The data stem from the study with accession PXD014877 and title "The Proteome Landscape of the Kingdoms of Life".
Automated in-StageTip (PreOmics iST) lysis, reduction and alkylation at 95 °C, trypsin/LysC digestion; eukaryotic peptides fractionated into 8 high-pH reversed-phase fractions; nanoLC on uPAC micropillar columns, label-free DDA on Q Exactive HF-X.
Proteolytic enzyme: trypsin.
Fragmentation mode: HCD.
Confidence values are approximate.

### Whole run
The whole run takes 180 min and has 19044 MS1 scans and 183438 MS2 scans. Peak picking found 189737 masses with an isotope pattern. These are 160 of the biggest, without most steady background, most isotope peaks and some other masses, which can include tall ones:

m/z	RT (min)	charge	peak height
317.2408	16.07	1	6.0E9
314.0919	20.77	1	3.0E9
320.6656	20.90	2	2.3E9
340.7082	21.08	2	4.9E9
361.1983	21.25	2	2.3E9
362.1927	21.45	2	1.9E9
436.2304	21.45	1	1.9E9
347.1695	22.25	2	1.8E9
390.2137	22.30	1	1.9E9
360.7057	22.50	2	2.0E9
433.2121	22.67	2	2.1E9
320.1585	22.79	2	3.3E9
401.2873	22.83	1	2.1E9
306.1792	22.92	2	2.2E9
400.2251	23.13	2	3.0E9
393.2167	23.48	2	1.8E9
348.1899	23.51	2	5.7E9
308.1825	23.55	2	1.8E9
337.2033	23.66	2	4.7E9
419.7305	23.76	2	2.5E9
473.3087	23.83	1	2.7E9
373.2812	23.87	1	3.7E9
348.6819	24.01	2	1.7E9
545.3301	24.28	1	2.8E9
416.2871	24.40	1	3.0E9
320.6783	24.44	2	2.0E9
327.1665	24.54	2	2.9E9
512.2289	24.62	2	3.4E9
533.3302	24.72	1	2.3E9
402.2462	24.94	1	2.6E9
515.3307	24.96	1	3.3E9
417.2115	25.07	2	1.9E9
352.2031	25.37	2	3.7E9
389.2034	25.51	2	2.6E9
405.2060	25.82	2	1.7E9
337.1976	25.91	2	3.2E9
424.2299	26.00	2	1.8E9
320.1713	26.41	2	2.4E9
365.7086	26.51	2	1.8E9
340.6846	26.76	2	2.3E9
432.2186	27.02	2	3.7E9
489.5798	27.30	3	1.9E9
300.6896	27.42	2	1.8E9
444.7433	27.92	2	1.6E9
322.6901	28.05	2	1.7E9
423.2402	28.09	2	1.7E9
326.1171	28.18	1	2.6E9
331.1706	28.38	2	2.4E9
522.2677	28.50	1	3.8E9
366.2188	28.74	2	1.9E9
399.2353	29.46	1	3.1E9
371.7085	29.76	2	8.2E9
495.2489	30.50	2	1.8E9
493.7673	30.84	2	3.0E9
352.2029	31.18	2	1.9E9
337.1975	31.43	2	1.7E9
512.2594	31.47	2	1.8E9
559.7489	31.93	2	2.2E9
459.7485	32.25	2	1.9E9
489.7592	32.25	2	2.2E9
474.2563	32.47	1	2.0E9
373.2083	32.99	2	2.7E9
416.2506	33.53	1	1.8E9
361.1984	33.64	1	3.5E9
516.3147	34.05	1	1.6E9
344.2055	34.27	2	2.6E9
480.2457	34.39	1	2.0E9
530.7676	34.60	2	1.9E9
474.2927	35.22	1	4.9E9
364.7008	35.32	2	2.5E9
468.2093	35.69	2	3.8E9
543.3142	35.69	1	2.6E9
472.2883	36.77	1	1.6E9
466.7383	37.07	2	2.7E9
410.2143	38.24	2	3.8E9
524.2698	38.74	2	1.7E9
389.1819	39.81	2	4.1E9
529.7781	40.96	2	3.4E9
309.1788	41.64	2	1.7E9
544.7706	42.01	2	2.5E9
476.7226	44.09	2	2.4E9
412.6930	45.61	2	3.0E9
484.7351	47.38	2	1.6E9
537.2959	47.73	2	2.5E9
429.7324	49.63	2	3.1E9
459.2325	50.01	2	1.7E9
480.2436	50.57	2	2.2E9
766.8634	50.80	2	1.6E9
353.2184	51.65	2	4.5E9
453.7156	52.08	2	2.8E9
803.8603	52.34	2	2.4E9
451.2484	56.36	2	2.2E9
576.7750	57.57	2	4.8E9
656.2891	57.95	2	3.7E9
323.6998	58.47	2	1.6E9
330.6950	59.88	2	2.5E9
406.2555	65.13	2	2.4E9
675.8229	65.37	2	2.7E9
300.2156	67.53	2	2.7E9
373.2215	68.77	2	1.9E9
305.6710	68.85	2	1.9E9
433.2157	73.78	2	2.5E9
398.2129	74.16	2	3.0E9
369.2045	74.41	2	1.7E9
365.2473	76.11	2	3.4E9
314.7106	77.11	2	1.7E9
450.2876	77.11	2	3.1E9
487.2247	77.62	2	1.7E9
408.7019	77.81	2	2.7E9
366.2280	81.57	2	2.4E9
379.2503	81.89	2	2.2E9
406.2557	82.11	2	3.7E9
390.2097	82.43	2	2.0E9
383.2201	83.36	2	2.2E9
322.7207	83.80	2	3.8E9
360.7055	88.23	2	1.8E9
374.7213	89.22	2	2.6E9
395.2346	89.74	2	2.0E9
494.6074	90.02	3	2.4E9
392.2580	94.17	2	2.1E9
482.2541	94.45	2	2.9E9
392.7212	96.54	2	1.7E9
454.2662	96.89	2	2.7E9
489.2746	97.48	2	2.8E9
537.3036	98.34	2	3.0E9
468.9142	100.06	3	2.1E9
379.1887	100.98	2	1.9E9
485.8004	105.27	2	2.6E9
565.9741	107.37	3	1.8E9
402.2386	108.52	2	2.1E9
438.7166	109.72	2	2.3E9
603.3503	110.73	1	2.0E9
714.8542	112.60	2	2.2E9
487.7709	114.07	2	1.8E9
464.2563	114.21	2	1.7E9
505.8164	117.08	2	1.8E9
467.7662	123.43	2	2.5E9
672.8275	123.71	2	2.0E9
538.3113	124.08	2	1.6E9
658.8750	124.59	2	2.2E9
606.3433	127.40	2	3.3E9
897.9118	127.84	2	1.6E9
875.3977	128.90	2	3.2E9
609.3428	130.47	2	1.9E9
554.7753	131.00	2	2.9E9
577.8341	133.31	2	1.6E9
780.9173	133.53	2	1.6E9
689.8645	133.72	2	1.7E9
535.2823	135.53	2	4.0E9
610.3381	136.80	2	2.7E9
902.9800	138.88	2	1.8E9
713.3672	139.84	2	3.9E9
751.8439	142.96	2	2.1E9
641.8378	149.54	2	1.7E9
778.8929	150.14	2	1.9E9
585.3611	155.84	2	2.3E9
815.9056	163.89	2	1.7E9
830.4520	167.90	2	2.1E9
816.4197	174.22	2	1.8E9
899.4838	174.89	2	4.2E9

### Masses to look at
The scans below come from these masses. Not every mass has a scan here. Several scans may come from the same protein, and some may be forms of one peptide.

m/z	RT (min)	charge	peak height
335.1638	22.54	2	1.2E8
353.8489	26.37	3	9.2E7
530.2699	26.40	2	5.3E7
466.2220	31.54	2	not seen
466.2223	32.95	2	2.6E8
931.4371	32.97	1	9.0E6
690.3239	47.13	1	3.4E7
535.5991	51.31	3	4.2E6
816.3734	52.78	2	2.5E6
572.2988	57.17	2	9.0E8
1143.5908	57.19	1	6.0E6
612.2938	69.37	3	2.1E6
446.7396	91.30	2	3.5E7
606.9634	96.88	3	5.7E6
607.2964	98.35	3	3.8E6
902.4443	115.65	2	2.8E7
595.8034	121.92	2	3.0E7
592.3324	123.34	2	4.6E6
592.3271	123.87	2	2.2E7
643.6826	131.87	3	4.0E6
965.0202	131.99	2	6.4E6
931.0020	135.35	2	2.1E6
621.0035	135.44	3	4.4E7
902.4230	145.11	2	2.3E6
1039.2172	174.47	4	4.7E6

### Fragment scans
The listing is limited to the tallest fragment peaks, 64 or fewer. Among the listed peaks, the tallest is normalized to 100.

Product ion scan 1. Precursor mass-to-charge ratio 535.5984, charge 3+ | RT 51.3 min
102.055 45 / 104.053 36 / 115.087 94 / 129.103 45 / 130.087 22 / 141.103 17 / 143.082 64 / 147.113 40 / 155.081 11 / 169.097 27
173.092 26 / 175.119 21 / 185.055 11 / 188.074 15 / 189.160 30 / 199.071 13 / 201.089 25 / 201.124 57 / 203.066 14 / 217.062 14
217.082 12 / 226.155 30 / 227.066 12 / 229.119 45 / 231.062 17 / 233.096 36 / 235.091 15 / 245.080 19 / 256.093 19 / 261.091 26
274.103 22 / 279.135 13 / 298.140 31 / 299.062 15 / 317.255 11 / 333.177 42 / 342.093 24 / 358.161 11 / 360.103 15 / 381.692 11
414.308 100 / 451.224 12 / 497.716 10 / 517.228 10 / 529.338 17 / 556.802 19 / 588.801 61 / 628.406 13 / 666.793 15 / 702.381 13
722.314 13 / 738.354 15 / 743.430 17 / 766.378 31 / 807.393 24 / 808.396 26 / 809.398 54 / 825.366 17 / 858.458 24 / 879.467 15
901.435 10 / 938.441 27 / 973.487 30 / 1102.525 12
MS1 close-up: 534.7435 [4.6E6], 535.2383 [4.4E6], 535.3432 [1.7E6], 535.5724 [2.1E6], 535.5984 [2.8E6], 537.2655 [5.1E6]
Ions assigned:
147.113: y1
766.378: y6
879.467: y7
588.801: y10++
229.119: b2
358.161: b3
129.103: y1-H2O
130.087: y1-NH3
702.381: y6-CH4SO
556.802: y10-CH4SO++
201.124: a2
102.055: imm E
104.053: imm M
Rank 1: VEEAPAELSAK(+57.02)EM(+15.99)K - 0.35
Protein: Parathymosin (PTMS, A0A8V0ZME5), if the peptide is right

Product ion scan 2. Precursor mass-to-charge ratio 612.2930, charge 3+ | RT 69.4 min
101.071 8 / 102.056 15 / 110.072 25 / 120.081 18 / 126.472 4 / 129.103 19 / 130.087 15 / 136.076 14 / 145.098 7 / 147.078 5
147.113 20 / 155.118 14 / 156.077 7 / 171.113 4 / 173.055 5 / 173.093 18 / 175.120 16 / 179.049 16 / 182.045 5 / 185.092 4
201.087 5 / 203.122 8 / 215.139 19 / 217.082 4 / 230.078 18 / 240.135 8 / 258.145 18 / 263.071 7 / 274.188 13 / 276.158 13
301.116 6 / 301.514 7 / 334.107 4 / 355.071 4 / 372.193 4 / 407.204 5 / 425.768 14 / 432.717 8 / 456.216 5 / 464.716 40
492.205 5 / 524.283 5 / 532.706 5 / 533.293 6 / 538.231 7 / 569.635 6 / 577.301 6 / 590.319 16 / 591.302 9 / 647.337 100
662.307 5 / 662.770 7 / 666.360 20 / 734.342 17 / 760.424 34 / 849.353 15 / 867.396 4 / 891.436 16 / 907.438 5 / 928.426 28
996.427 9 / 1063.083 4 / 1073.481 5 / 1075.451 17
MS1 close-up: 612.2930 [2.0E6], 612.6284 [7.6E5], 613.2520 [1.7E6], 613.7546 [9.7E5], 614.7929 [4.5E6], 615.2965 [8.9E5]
Ions assigned:
147.113: y1
276.158: y2
533.293: y5
590.319: y6
647.337: y7
760.424: y8
173.093: b2
524.283: b5
666.360: b7
407.204: b8++
928.426: b9
464.716: b9++
1075.451: b10
538.231: b10++
129.103: y1-H2O
130.087: y1-NH3
258.145: y2-H2O
577.301: b6-H2O
145.098: a2
171.113: internal LG
263.071: internal M(+15.99)D
334.107: internal AM(+15.99)D
102.056: imm E
110.072: imm H
Rank 1: TAIHTAAM(+15.99)DM(+15.99)LGGSGIEK - 0.99
Protein: Hydroxysteroid dehydrogenase-like protein 2 (HSDL2, A0A8V0XTZ1)

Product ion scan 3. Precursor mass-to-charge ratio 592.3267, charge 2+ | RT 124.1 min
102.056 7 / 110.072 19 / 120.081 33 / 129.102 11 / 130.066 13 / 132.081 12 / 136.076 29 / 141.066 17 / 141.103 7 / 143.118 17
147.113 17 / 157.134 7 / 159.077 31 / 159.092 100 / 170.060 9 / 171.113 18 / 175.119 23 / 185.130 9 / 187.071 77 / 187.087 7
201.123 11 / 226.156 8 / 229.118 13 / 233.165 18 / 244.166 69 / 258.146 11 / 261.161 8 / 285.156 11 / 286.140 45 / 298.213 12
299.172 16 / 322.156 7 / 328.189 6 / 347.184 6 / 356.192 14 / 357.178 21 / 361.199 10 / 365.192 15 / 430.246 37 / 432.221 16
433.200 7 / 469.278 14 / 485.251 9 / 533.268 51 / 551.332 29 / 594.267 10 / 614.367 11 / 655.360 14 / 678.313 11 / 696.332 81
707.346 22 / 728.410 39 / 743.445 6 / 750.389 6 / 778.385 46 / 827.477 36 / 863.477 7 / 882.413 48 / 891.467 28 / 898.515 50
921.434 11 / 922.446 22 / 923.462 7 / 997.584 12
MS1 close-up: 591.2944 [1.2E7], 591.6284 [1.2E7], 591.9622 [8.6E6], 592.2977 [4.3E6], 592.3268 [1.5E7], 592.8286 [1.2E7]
Ions assigned:
147.113: y1
244.166: y2
430.246: y3
614.367: y5
728.410: y6
827.477: y7
898.515: y8
997.584: y9
187.071: b2
286.140: b3
357.178: b4
129.102: y1-H2O
226.156: y2-H2O
299.172: y5-NH3++
356.192: y6-NH3++
923.462: b9-NH3
159.077: a2
258.146: a3
143.118: internal VA-CO
157.134: internal AL-CO
171.113: internal VA
185.130: internal AL
201.123: internal EV-CO
229.118: internal EV
285.156: internal AVN
485.251: internal NALW
102.056: imm E
159.092: imm W
Rank 1: GEVAVNALWPK - 0.99
Protein: Hydroxysteroid dehydrogenase-like protein 2 (HSDL2, A0A8V0XTZ1)

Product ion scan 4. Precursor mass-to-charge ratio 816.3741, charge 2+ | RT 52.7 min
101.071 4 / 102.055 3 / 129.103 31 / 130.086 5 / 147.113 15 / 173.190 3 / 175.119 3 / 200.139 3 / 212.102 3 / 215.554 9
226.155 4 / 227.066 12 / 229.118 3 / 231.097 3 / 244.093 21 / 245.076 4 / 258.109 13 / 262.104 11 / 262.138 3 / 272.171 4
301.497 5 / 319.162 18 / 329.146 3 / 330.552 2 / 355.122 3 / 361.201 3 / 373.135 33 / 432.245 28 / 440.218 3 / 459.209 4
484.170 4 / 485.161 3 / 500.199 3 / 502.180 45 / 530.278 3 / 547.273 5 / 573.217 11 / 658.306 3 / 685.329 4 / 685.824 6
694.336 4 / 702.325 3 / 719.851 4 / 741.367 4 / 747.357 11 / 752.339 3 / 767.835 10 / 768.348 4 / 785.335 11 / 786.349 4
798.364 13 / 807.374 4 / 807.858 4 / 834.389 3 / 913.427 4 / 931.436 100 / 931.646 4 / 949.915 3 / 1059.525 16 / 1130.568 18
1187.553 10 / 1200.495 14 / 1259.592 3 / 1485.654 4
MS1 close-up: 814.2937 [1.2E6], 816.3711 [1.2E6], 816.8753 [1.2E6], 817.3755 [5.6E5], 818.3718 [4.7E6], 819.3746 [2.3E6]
Ions assigned:
147.113: y1
262.138: y2
319.162: y3
432.245: y4
547.273: y5
747.357: y7
834.389: y8
931.436: y9
1059.525: y10
530.278: y10++
1130.568: y11
1259.592: y12
694.336: y13++
245.076: b2
373.135: b3
502.180: b4
573.217: b5
798.364: b7
1200.495: b11
1485.654: b14
129.103: y1-H2O
130.086: y1-NH3
658.306: y6-H2O
913.427: y9-H2O
685.329: y13-H2O++
685.824: y13-NH3++
227.066: b2-H2O
355.122: b3-H2O
484.170: b4-H2O
485.161: b4-NH3
102.055: a1
807.374: prec-H2O++
807.858: prec-NH3++
200.139: internal AK
226.155: internal KP
229.118: internal DL
244.093: internal DQ
258.109: internal QE
329.146: internal QEA
500.199: internal PSAED
101.071: imm Q
Rank 1: (+42.01)-SDQEAKPSAEDLGDK - 0.99
Protein: Small ubiquitin-related modifier 1 (SUMO1, Q8QGH2)

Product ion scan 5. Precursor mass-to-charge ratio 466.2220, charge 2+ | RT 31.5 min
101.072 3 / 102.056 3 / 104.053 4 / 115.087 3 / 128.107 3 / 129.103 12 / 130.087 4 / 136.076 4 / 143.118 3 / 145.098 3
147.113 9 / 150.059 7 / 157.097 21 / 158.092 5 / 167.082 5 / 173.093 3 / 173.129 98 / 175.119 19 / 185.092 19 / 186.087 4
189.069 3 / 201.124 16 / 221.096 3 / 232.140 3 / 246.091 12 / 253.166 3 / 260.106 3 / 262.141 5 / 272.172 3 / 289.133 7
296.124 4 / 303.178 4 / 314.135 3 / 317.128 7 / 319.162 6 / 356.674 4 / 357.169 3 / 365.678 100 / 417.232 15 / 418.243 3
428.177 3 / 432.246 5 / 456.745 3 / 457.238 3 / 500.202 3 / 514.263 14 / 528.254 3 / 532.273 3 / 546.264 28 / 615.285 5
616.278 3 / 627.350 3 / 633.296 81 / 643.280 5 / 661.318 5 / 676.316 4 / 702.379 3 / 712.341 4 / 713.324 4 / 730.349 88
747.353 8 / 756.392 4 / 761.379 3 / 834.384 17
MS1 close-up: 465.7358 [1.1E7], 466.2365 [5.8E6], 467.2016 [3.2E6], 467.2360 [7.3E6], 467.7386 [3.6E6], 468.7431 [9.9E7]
Compared with scan 4, this peptide measures about 700.30 Da lighter. Shared peaks include that scan's y1, y2, y3, y4, y7 and y8. Moved by the same mass: that scan's b11 to 500.202 (b5 here).
Ions assigned:
147.113: y1
262.141: y2
319.162: y3
432.246: y4
676.316: y6
747.353: y7
834.384: y8
185.092: b2
500.202: b5
129.103: y1-H2O
130.087: y1-NH3
167.082: b2-H2O
157.097: a2
102.056: imm E
Rank 1: PSAEDLGDK - 0.90
Protein: Small ubiquitin-related modifier 1 (SUMO1, Q8QGH2)

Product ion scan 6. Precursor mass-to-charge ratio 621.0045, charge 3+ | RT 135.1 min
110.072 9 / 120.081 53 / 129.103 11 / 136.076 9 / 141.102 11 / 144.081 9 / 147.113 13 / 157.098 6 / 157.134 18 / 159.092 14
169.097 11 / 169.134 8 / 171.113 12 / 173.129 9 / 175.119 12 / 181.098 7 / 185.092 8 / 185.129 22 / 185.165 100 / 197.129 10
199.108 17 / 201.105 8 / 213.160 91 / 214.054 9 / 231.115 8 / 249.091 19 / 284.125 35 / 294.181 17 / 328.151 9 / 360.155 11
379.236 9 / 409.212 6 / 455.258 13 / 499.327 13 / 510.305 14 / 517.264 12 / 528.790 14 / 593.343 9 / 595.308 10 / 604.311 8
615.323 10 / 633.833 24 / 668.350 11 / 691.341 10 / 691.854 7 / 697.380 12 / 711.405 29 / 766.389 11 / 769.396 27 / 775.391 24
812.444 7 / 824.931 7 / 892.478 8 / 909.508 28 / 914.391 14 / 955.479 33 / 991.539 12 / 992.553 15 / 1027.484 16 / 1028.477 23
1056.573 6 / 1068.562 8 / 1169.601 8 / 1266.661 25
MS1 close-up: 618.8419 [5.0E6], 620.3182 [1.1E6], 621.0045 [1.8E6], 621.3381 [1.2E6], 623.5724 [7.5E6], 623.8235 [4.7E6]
Ions assigned:
175.119: y1
668.350: y5
769.396: y6
955.479: y7
1068.562: y8
1169.601: y9
1266.661: y10
633.833: y10++
691.341: y11++
775.391: y13++
517.264: y13+++
824.931: y14++
213.160: b2
766.389: y13-H2O++
185.165: a2
615.323: prec-NH3+++
141.102: internal PA-CO
169.097: internal PA
169.134: internal VP-CO
171.113: internal PT-CO
181.098: internal PT-H2O
197.129: internal VP
199.108: internal PT
284.125: internal PAD
595.308: internal PADPTL
110.072: imm H
159.092: imm W
Rank 1: VIVPADPTLWTQEHVR - 0.99
Protein: Friend leukemia integration 1 transcription factor (FLI1, Q01543, Homo sapiens)

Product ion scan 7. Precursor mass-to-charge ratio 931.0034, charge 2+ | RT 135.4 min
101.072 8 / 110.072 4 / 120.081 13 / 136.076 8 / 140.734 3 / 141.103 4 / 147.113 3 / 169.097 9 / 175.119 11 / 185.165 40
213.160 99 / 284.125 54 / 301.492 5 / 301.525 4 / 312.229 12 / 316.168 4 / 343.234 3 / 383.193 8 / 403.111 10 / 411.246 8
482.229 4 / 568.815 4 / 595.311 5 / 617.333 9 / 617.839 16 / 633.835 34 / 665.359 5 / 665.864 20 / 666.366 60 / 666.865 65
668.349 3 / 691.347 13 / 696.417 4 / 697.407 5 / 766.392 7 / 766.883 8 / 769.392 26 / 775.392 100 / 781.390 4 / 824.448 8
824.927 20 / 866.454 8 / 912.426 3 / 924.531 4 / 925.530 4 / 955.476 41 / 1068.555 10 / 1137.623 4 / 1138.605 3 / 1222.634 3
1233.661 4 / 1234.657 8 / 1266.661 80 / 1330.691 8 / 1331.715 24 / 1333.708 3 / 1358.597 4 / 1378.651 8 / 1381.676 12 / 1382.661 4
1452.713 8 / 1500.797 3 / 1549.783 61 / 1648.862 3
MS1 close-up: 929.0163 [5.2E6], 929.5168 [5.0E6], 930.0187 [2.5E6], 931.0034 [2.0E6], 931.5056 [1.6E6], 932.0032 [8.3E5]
The same neutral mass as scan 6, at another charge and at about the same time. Recurring here: scan 6's y6, y7, y8, y10, y10++, y11++, y13++ and y14++.
Ions assigned:
175.119: y1
411.246: y3
668.349: y5
769.392: y6
955.476: y7
1068.555: y8
1266.661: y10
633.835: y10++
1381.676: y11
691.347: y11++
1452.713: y12
1549.783: y13
775.392: y13++
824.927: y14++
213.160: b2
312.229: b3
766.392: y13-H2O++
766.883: y13-NH3++
185.165: a2
141.103: internal PA-CO
169.097: internal PA
284.125: internal PAD
383.193: internal VPAD
482.229: internal PADPT
595.311: internal PADPTL
101.072: imm Q
110.072: imm H
Rank 1: VIVPADPTLWTQEHVR - 0.99
Protein: Friend leukemia integration 1 transcription factor (FLI1, Q01543, Homo sapiens)

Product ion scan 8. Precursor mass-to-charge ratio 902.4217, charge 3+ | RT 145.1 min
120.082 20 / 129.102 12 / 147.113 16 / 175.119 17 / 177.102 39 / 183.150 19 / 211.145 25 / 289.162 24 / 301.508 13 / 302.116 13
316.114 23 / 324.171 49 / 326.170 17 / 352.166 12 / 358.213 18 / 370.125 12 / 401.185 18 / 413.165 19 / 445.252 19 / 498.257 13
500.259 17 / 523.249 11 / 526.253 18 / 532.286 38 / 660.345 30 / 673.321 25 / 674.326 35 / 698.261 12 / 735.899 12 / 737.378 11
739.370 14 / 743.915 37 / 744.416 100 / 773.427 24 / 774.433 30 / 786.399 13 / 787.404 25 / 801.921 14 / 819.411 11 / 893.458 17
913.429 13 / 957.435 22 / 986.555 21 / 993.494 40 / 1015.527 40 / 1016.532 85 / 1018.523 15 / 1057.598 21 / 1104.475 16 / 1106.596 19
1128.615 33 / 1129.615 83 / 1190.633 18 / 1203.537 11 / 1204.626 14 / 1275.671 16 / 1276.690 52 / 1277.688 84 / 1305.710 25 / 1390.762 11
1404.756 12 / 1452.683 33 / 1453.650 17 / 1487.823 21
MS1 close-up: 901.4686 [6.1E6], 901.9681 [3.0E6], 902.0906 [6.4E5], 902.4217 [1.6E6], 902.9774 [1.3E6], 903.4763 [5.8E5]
Ions assigned:
147.113: y1
739.370: y7
957.435: y9
1104.475: y10
1203.537: y11
129.102: y1-H2O
120.082: imm F
Rank 1: TSSGSAGFGKPPAAADVVM(+15.99)SMSSGDFVK isolated at M+1 - 0.60
Protein: Hydroxysteroid dehydrogenase-like protein 2 (HSDL2, A0A8V0XTZ1), if the peptide is right

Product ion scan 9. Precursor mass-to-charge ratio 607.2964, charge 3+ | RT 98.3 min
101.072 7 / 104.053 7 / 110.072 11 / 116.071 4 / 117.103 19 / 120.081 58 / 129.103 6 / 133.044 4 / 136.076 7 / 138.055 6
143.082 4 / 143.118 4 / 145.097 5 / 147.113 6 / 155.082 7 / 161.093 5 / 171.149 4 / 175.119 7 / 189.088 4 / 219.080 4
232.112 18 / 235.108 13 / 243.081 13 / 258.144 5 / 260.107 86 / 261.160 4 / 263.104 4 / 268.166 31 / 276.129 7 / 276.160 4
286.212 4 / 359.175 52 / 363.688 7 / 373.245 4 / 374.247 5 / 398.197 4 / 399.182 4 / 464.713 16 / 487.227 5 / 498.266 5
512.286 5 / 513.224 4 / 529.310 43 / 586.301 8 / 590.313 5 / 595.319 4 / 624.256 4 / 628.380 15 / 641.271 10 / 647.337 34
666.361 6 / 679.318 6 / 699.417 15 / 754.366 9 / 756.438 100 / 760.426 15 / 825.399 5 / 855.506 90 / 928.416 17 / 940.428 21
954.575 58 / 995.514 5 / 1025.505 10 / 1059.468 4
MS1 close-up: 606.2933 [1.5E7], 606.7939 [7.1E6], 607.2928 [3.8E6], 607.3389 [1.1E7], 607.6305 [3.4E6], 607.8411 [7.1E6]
Ions assigned:
147.113: y1
276.160: y2
590.313: y6
647.337: y7
760.426: y8
595.319: b6
666.361: b7
928.416: b9
464.713: b9++
1059.468: b10
129.103: y1-H2O
258.144: y2-H2O
155.082: b2-H2O
268.166: b3-H2O
398.197: b8-H2O++
145.097: a2
104.053: imm M
110.072: imm H
Rank 1: TAIHTAAM(+15.99)DMLGGSGIEK isolated at M+1 - 0.90
Protein: Hydroxysteroid dehydrogenase-like protein 2 (HSDL2, A0A8V0XTZ1)

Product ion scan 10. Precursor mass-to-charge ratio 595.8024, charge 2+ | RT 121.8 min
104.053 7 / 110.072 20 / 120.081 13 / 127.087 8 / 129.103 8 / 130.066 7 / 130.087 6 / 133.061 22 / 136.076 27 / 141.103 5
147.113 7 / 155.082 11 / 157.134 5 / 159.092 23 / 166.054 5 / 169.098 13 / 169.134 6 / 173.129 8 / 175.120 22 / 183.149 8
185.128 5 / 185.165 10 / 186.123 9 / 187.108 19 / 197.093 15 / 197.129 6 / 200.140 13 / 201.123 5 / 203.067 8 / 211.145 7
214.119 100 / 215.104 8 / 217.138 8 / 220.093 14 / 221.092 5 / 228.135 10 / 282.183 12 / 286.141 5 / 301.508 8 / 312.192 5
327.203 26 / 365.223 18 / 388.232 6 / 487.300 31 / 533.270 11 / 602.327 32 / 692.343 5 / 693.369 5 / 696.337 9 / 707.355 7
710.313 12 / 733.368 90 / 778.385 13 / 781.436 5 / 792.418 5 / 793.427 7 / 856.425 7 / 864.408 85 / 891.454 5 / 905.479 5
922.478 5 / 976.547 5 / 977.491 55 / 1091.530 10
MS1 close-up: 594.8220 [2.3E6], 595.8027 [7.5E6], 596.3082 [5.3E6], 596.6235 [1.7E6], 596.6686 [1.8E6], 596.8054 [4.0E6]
Ions assigned:
175.120: y1
388.232: y3
487.300: y4
602.327: y5
733.368: y6
864.408: y7
977.491: y8
1091.530: y9
214.119: b2
327.203: b3
197.093: b2-NH3
186.123: a2
187.108: internal DV-CO
200.140: internal NL-CO
215.104: internal DV
228.135: internal NL
104.053: imm M
Rank 1: VNLMMDVNVR - 0.99
Protein: Hydroxysteroid dehydrogenase-like protein 2 (HSDL2, A0A8V0XTZ1)

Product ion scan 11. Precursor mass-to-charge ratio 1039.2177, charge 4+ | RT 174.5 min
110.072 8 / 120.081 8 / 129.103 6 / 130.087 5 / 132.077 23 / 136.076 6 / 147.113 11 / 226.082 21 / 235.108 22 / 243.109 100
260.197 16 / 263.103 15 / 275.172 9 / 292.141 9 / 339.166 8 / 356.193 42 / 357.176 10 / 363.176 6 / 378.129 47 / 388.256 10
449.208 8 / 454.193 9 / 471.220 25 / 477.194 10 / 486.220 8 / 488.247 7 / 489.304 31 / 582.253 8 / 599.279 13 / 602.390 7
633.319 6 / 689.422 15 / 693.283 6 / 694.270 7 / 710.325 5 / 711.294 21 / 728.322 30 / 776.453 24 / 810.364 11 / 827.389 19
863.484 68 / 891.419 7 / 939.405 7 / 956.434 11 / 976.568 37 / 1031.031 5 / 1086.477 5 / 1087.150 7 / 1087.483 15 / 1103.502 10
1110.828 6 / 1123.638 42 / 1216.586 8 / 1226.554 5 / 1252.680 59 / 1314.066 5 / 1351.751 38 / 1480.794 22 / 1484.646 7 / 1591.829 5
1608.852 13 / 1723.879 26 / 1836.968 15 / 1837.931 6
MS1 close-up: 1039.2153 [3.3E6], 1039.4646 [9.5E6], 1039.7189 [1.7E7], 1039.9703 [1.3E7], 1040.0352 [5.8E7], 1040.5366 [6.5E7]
Ions assigned:
147.113: y1
275.172: y3
891.419: y10
449.208: y14+++
1314.066: y25++
1484.646: y28++
1087.150: y31+++
1110.828: y32+++
263.103: b2
378.129: b3
477.194: b4
711.294: b6
1226.554: b34+++
129.103: y1-H2O
130.087: y1-NH3
693.283: b6-H2O
235.108: a2
110.072: imm H
120.081: imm F
136.076: imm Y
1087.483: y31+++ M+1
Rank 1: DFDVYAIAPGHPLMPDFFLDAETDMTESHGASQASDGAK - 0.90
Protein: Hydroxysteroid dehydrogenase-like protein 2 (HSDL2, A0A8V0XTZ1)

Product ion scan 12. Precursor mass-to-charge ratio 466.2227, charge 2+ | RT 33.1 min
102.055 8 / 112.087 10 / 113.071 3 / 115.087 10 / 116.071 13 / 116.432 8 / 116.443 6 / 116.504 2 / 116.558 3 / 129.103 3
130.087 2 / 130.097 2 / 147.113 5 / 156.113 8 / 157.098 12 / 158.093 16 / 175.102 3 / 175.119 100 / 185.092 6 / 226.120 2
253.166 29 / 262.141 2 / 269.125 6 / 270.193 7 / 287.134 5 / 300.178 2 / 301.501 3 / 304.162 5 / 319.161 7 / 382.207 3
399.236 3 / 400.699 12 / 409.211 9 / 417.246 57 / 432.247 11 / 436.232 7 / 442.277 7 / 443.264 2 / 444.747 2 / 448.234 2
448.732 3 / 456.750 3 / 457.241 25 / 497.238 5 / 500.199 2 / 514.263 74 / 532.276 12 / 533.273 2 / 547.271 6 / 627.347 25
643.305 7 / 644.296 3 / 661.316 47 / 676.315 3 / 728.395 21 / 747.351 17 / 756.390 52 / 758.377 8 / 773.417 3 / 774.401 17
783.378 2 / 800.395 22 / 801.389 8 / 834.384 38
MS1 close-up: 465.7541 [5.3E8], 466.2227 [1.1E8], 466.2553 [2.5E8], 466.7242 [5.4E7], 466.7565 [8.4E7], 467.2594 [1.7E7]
Same precursor as scan 5, but 2 min later. The peaks in common include scan 5's b5, y1, y2, y3, y4, y6, y7 and y8.
Ions assigned:
147.113: y1
262.141: y2
319.161: y3
432.247: y4
547.271: y5
676.315: y6
747.351: y7
834.384: y8
185.092: b2
500.199: b5
129.103: y1-H2O
130.087: y1-NH3
157.098: a2
102.055: imm E
Rank 1: PSAEDLGDK - 0.90
Protein: Small ubiquitin-related modifier 1 (SUMO1, Q8QGH2)

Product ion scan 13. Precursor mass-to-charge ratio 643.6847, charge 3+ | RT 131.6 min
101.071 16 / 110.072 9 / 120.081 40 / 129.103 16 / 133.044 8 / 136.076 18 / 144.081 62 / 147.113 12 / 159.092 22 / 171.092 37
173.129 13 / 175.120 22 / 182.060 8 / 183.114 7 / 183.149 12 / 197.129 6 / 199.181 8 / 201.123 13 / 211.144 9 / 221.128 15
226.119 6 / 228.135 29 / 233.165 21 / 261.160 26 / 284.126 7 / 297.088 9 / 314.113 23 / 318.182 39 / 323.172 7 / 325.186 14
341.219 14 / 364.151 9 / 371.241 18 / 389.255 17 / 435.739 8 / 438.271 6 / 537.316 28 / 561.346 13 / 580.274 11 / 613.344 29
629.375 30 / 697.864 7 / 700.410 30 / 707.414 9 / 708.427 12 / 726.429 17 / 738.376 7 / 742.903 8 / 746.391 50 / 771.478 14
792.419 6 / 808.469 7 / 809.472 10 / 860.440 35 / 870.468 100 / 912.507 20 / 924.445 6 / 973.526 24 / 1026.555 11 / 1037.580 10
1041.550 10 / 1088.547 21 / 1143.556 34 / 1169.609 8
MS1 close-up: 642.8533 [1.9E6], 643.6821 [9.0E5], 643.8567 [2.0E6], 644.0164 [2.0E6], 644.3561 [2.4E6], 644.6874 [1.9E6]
Ions assigned:
175.120: y1
371.241: y3
613.344: y5
726.429: y6
912.507: y7
1041.550: y8
1169.609: y9
697.864: y11++
746.391: y12++
228.135: b2
325.186: b3
438.271: b4
323.172: internal PPQ
580.274: internal PPQQE
101.071: imm Q
159.092: imm W
Rank 1: INPLPPQQEWINQPVR - 0.90; or INPIPPQQEWINQPVR - 0.05
The I/L forms fit the peaks equally well.
Protein: Friend leukemia integration 1 transcription factor (FLI1, Q01543, Homo sapiens)

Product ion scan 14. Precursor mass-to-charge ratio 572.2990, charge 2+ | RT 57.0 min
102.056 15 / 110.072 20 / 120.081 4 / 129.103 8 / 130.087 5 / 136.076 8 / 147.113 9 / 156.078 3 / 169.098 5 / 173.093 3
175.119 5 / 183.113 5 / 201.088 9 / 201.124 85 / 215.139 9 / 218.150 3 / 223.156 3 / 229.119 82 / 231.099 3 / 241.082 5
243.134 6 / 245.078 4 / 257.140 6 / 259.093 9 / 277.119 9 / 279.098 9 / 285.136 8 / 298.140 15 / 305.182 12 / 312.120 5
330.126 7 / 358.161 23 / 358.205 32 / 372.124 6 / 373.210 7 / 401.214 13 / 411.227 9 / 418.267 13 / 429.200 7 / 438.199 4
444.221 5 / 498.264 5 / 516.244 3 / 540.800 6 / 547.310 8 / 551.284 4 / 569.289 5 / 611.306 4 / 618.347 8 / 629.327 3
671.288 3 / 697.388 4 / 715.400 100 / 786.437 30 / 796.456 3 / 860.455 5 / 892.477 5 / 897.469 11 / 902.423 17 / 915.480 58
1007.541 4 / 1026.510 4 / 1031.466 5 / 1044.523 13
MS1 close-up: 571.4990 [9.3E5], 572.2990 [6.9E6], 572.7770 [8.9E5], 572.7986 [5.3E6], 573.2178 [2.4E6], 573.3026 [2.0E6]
Ions assigned:
147.113: y1
218.150: y2
305.182: y3
418.267: y4
547.310: y5
618.347: y6
715.400: y7
358.205: y7++
786.437: y8
915.480: y9
1044.523: y10
229.119: b2
358.161: b3
429.200: b4
129.103: y1-H2O
130.087: y1-NH3
697.388: y7-H2O
897.469: y9-H2O
1026.510: y10-H2O
201.124: a2
169.098: internal AP
173.093: internal EA-CO
201.088: internal EA
215.139: internal EL-CO
231.099: internal EE-CO
241.082: internal EE-H2O
243.134: internal EL
259.093: internal EE
298.140: internal EAP
411.227: internal PAEL
102.056: imm E
Rank 1: VEEAPAELSAK - 0.99
Protein: Parathymosin (PTMS, A0A8V0ZME5)

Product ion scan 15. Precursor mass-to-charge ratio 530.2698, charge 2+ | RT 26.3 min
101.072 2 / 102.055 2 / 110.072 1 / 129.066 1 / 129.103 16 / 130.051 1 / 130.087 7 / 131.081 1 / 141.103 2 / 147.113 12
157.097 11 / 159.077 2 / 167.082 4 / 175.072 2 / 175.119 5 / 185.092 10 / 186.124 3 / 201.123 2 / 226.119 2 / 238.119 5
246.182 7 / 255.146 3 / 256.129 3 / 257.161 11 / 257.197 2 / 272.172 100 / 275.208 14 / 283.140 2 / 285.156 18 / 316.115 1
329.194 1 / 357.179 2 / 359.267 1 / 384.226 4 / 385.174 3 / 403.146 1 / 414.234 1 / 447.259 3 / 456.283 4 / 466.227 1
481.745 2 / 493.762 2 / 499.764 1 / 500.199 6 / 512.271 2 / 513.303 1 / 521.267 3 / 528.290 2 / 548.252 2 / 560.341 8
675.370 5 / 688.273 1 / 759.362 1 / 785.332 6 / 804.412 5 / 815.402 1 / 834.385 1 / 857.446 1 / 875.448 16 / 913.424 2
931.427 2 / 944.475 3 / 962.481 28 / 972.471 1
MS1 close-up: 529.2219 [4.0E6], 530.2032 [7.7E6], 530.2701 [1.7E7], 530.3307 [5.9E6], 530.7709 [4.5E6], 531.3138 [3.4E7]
Compared with scan 12, this peptide measures about 128.09 Da heavier. Shared peaks include scan 12's b2, b5 and y1. Moved by the same mass: scan 12's y3 to 447.259 (y4 here), y4 to 560.341 (y5 here), y5 to 675.370 (y6 here), y6 to 804.412 (y7 here), y7 to 875.448 (y8 here).
Ions assigned:
147.113: y1
275.208: y2
447.259: y4
560.341: y5
675.370: y6
804.412: y7
875.448: y8
962.481: y9
481.745: y9++
185.092: b2
256.129: b3
385.174: b4
500.199: b5
785.332: b8
913.424: b9
129.103: y1-H2O
130.087: y1-NH3
257.197: y2-H2O
944.475: y9-H2O
167.082: b2-H2O
238.119: b3-H2O
157.097: a2
357.179: a4
521.267: prec-H2O++
131.081: internal SA-CO
159.077: internal SA
316.115: internal AED
403.146: internal SAED
414.234: internal LGDK
102.055: imm E
Rank 1: PSAEDLGDKK - 0.99
Protein: Small ubiquitin-related modifier 1 (SUMO1, Q8QGH2)

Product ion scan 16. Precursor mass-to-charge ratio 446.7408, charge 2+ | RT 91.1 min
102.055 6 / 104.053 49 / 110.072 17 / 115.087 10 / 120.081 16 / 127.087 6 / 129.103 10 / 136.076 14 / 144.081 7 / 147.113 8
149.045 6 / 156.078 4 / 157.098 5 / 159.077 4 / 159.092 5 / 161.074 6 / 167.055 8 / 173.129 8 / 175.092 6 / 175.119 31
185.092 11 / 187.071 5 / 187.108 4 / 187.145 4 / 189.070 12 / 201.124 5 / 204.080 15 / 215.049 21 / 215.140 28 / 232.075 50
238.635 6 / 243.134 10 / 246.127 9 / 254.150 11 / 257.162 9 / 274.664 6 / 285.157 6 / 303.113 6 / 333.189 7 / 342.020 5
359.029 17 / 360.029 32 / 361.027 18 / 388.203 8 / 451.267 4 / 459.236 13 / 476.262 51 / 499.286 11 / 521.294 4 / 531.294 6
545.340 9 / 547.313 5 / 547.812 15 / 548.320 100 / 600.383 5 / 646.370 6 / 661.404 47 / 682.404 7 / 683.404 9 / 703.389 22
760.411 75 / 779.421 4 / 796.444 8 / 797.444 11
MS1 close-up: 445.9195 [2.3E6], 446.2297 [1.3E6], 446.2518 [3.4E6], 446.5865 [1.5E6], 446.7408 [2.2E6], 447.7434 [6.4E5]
Ions assigned:
175.119: y1
451.267: y3
548.320: y4
274.664: y4++
661.404: y5
232.075: b2
531.294: y4-NH3
204.080: a2
136.076: imm Y
Rank 1: AC(+57.02)LPYLR - 0.70
Protein: Hydroxysteroid dehydrogenase-like protein 2 (HSDL2, A0A8V0XTZ1), if the peptide is right
Likely co-fragmented peptide: IEPSINHVLSAR, charge 3, m/z 445.92; its peaks: b2 243.134, y3 333.189, y5 545.340, y6 682.404, y7 796.444

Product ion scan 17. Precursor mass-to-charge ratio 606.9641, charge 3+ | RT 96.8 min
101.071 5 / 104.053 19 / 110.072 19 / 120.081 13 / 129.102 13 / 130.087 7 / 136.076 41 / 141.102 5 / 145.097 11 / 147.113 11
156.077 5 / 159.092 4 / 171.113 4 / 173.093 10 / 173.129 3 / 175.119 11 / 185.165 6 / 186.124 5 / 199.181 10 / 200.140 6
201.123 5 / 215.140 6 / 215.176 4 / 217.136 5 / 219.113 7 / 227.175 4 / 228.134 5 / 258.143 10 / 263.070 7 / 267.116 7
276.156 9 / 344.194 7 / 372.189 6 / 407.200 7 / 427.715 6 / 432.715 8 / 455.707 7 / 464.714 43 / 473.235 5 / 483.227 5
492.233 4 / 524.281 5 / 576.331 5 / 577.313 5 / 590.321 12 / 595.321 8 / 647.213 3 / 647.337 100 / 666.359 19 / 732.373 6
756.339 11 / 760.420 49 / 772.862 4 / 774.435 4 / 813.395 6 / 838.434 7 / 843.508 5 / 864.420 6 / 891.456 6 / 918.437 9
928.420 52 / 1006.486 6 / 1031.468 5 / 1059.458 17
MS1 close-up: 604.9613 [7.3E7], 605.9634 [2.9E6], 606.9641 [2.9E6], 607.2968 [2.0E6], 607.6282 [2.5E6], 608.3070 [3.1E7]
Relative to scan 2, the neutral mass is about 15.99 Da lighter. The peaks in common include that scan's b8++, b9, b9++, y1, y2, y6, y7 and y8. Moved by the same mass: scan 2's b10 to 1059.458.
Ions assigned:
147.113: y1
276.156: y2
590.321: y6
647.337: y7
760.420: y8
891.456: y9
1006.486: y10
173.093: b2
524.281: b5
595.321: b6
666.359: b7
813.395: b8
407.200: b8++
928.420: b9
464.714: b9++
1059.458: b10
129.102: y1-H2O
130.087: y1-NH3
258.143: y2-H2O
577.313: b6-H2O
864.420: b9-CH4SO
455.707: b9-H2O++
145.097: a2
1031.468: a10
171.113: internal LG
228.134: internal LGG
263.070: internal M(+15.99)D
104.053: imm M
110.072: imm H
Rank 1: TAIHTAAM(+15.99)DMLGGSGIEK - 0.99
Protein: Hydroxysteroid dehydrogenase-like protein 2 (HSDL2, A0A8V0XTZ1)

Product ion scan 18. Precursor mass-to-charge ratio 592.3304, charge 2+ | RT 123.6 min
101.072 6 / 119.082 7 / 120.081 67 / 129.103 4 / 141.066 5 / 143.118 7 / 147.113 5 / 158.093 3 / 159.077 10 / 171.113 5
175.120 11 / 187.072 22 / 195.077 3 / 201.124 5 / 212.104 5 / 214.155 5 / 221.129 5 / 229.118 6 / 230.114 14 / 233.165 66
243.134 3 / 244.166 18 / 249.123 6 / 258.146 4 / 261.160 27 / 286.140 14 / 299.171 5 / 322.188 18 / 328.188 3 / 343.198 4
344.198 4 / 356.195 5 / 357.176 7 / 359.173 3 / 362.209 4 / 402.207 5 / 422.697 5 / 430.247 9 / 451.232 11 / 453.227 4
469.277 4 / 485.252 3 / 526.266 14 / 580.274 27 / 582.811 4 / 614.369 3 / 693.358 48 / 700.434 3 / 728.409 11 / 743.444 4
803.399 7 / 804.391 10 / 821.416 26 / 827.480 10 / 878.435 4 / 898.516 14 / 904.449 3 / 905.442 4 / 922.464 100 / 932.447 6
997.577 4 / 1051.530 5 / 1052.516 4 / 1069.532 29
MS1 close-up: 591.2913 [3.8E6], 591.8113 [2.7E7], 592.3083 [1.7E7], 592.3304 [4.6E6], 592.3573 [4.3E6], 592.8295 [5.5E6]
Same precursor as scan 3. Recurring here: scan 3's y1, y2, y3, y5, y6, y7, y8 and y9.
Ions assigned:
147.113: y1
244.166: y2
430.247: y3
614.369: y5
728.409: y6
827.480: y7
898.516: y8
997.577: y9
187.072: b2
286.140: b3
357.176: b4
129.103: y1-H2O
299.171: y5-NH3++
356.195: y6-NH3++
159.077: a2
258.146: a3
485.252: internal NALW
Rank 1: GEVAVNALWPK - 0.90
Protein: Hydroxysteroid dehydrogenase-like protein 2 (HSDL2, A0A8V0XTZ1)

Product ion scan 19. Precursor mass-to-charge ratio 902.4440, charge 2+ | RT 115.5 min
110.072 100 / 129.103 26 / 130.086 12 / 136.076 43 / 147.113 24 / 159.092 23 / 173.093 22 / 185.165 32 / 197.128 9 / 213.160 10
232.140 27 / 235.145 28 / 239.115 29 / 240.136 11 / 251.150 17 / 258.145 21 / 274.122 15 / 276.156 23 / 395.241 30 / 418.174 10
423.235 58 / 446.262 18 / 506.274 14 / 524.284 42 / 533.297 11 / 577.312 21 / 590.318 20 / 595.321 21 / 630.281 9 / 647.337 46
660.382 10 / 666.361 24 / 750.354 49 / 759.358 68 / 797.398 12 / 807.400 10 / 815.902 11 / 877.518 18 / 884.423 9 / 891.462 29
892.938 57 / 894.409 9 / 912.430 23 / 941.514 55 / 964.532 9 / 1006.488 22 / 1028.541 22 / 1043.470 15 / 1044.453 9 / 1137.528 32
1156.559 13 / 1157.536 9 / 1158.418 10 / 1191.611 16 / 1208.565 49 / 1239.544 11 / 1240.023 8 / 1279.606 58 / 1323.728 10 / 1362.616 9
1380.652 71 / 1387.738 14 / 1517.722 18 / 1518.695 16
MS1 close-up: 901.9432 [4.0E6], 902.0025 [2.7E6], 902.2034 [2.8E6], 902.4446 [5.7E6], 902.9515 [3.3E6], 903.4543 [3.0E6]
Ions assigned:
147.113: y1
276.156: y2
446.262: y4
533.297: y5
590.318: y6
647.337: y7
891.462: y9
1006.488: y10
1137.528: y11
1208.565: y12
1279.606: y13
1380.652: y14
1517.722: y15
759.358: y15++
815.902: y16++
173.093: b2
423.235: b4
524.284: b5
595.321: b6
666.361: b7
797.398: b8
912.430: b9
1043.470: b10
1156.559: b11
129.103: y1-H2O
130.086: y1-NH3
258.145: y2-H2O
750.354: y15-H2O++
506.274: b5-H2O
577.312: b6-H2O
894.409: b9-H2O
395.241: a4
892.938: prec-H2O++
239.115: internal HT
251.150: internal IH
274.122: internal AAM
110.072: imm H
Rank 1: TAIHTAAMDMLGGSGIEK isolated at M+1 - 0.99
Protein: Hydroxysteroid dehydrogenase-like protein 2 (HSDL2, A0A8V0XTZ1)

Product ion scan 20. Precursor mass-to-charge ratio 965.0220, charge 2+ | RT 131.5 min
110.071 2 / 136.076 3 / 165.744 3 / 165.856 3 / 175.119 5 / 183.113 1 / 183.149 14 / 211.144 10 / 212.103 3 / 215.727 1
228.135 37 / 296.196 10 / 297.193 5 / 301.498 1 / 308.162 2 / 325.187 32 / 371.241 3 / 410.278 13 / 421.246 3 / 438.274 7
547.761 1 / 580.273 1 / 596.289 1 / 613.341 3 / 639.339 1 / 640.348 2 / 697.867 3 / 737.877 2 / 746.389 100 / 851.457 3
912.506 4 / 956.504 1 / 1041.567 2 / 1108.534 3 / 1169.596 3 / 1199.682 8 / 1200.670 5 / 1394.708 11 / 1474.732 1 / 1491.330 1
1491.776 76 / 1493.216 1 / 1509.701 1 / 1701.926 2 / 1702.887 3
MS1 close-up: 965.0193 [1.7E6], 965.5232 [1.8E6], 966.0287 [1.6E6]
The same neutral mass as scan 13, in a different charge state and at about the same time. Recurring here: that scan's b4, y1, y3, y5, y7, y9, y11++ and y12++.
Ions assigned:
175.119: y1
371.241: y3
613.341: y5
912.506: y7
1169.596: y9
1394.708: y11
697.867: y11++
1491.776: y12
746.389: y12++
1701.926: y14
851.457: y14++
228.135: b2
325.187: b3
438.274: b4
1474.732: y12-NH3
737.877: y12-NH3++
308.162: b3-NH3
421.246: b4-NH3
297.193: a3
410.278: a4
956.504: prec-NH3++
183.149: internal PL-CO
211.144: internal PL
212.103: internal NP
580.273: internal PPQQE
Rank 1: INPLPPQQEWINQPVR - 0.90; or INPIPPQQEWINQPVR - 0.05
The I/L forms fit the peaks equally well.
Protein: Friend leukemia integration 1 transcription factor (FLI1, Q01543, Homo sapiens)

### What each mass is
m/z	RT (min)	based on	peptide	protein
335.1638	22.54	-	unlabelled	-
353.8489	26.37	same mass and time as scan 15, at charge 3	PSAEDLGDKK	SUMO1
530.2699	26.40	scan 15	PSAEDLGDKK	SUMO1
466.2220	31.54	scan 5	PSAEDLGDK	SUMO1
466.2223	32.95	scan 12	PSAEDLGDK	SUMO1
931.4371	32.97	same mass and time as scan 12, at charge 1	PSAEDLGDK	SUMO1
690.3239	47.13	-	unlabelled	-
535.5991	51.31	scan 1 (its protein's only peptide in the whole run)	VEEAPAELSAK(+57.02)EM(+15.99)K (only a guess)	PTMS, if the peptide is right (rests on one peptide)
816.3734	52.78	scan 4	(+42.01)-SDQEAKPSAEDLGDK	SUMO1
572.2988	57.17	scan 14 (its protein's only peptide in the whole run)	VEEAPAELSAK	PTMS (rests on one peptide)
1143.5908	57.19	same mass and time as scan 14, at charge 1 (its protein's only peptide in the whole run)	VEEAPAELSAK	PTMS (rests on one peptide)
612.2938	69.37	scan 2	TAIHTAAM(+15.99)DM(+15.99)LGGSGIEK	HSDL2
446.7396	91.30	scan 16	AC(+57.02)LPYLR (uncertain)	HSDL2, if the peptide is right
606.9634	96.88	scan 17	TAIHTAAM(+15.99)DMLGGSGIEK	HSDL2
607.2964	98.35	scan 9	TAIHTAAM(+15.99)DMLGGSGIEK isolated at M+1	HSDL2
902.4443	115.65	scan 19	TAIHTAAMDMLGGSGIEK isolated at M+1	HSDL2
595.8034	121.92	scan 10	VNLMMDVNVR	HSDL2
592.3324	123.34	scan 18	GEVAVNALWPK	HSDL2
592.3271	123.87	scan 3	GEVAVNALWPK	HSDL2
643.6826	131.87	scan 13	INPLPPQQEWINQPVR	FLI1
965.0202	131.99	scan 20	INPLPPQQEWINQPVR	FLI1
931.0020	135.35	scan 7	VIVPADPTLWTQEHVR	FLI1
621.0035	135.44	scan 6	VIVPADPTLWTQEHVR	FLI1
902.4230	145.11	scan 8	TSSGSAGFGKPPAAADVVM(+15.99)SMSSGDFVK isolated at M+1 (uncertain)	HSDL2, if the peptide is right
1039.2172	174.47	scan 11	DFDVYAIAPGHPLMPDFFLDAETDMTESHGASQASDGAK	HSDL2

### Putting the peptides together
- Scans 2, 3, 9, 10, 11, 17, 18 and 19: 4 peptides of Hydroxysteroid dehydrogenase-like protein 2 (HSDL2, A0A8V0XTZ1). These scans cover residues 146-155, 216-244 and 284-322 of its 441 residues. Scans 8 and 16 may belong here too.
- Scans 4, 5, 12 and 15: 3 peptides of Small ubiquitin-related modifier 1 (SUMO1, Q8QGH2). These scans cover residues 2-17 of its 101 residues.
- Scans 6, 7, 13 and 20: 2 peptides of Friend leukemia integration 1 transcription factor (FLI1, Q01543, Homo sapiens). These scans cover residues 48-63 and 124-139 of its 452 residues.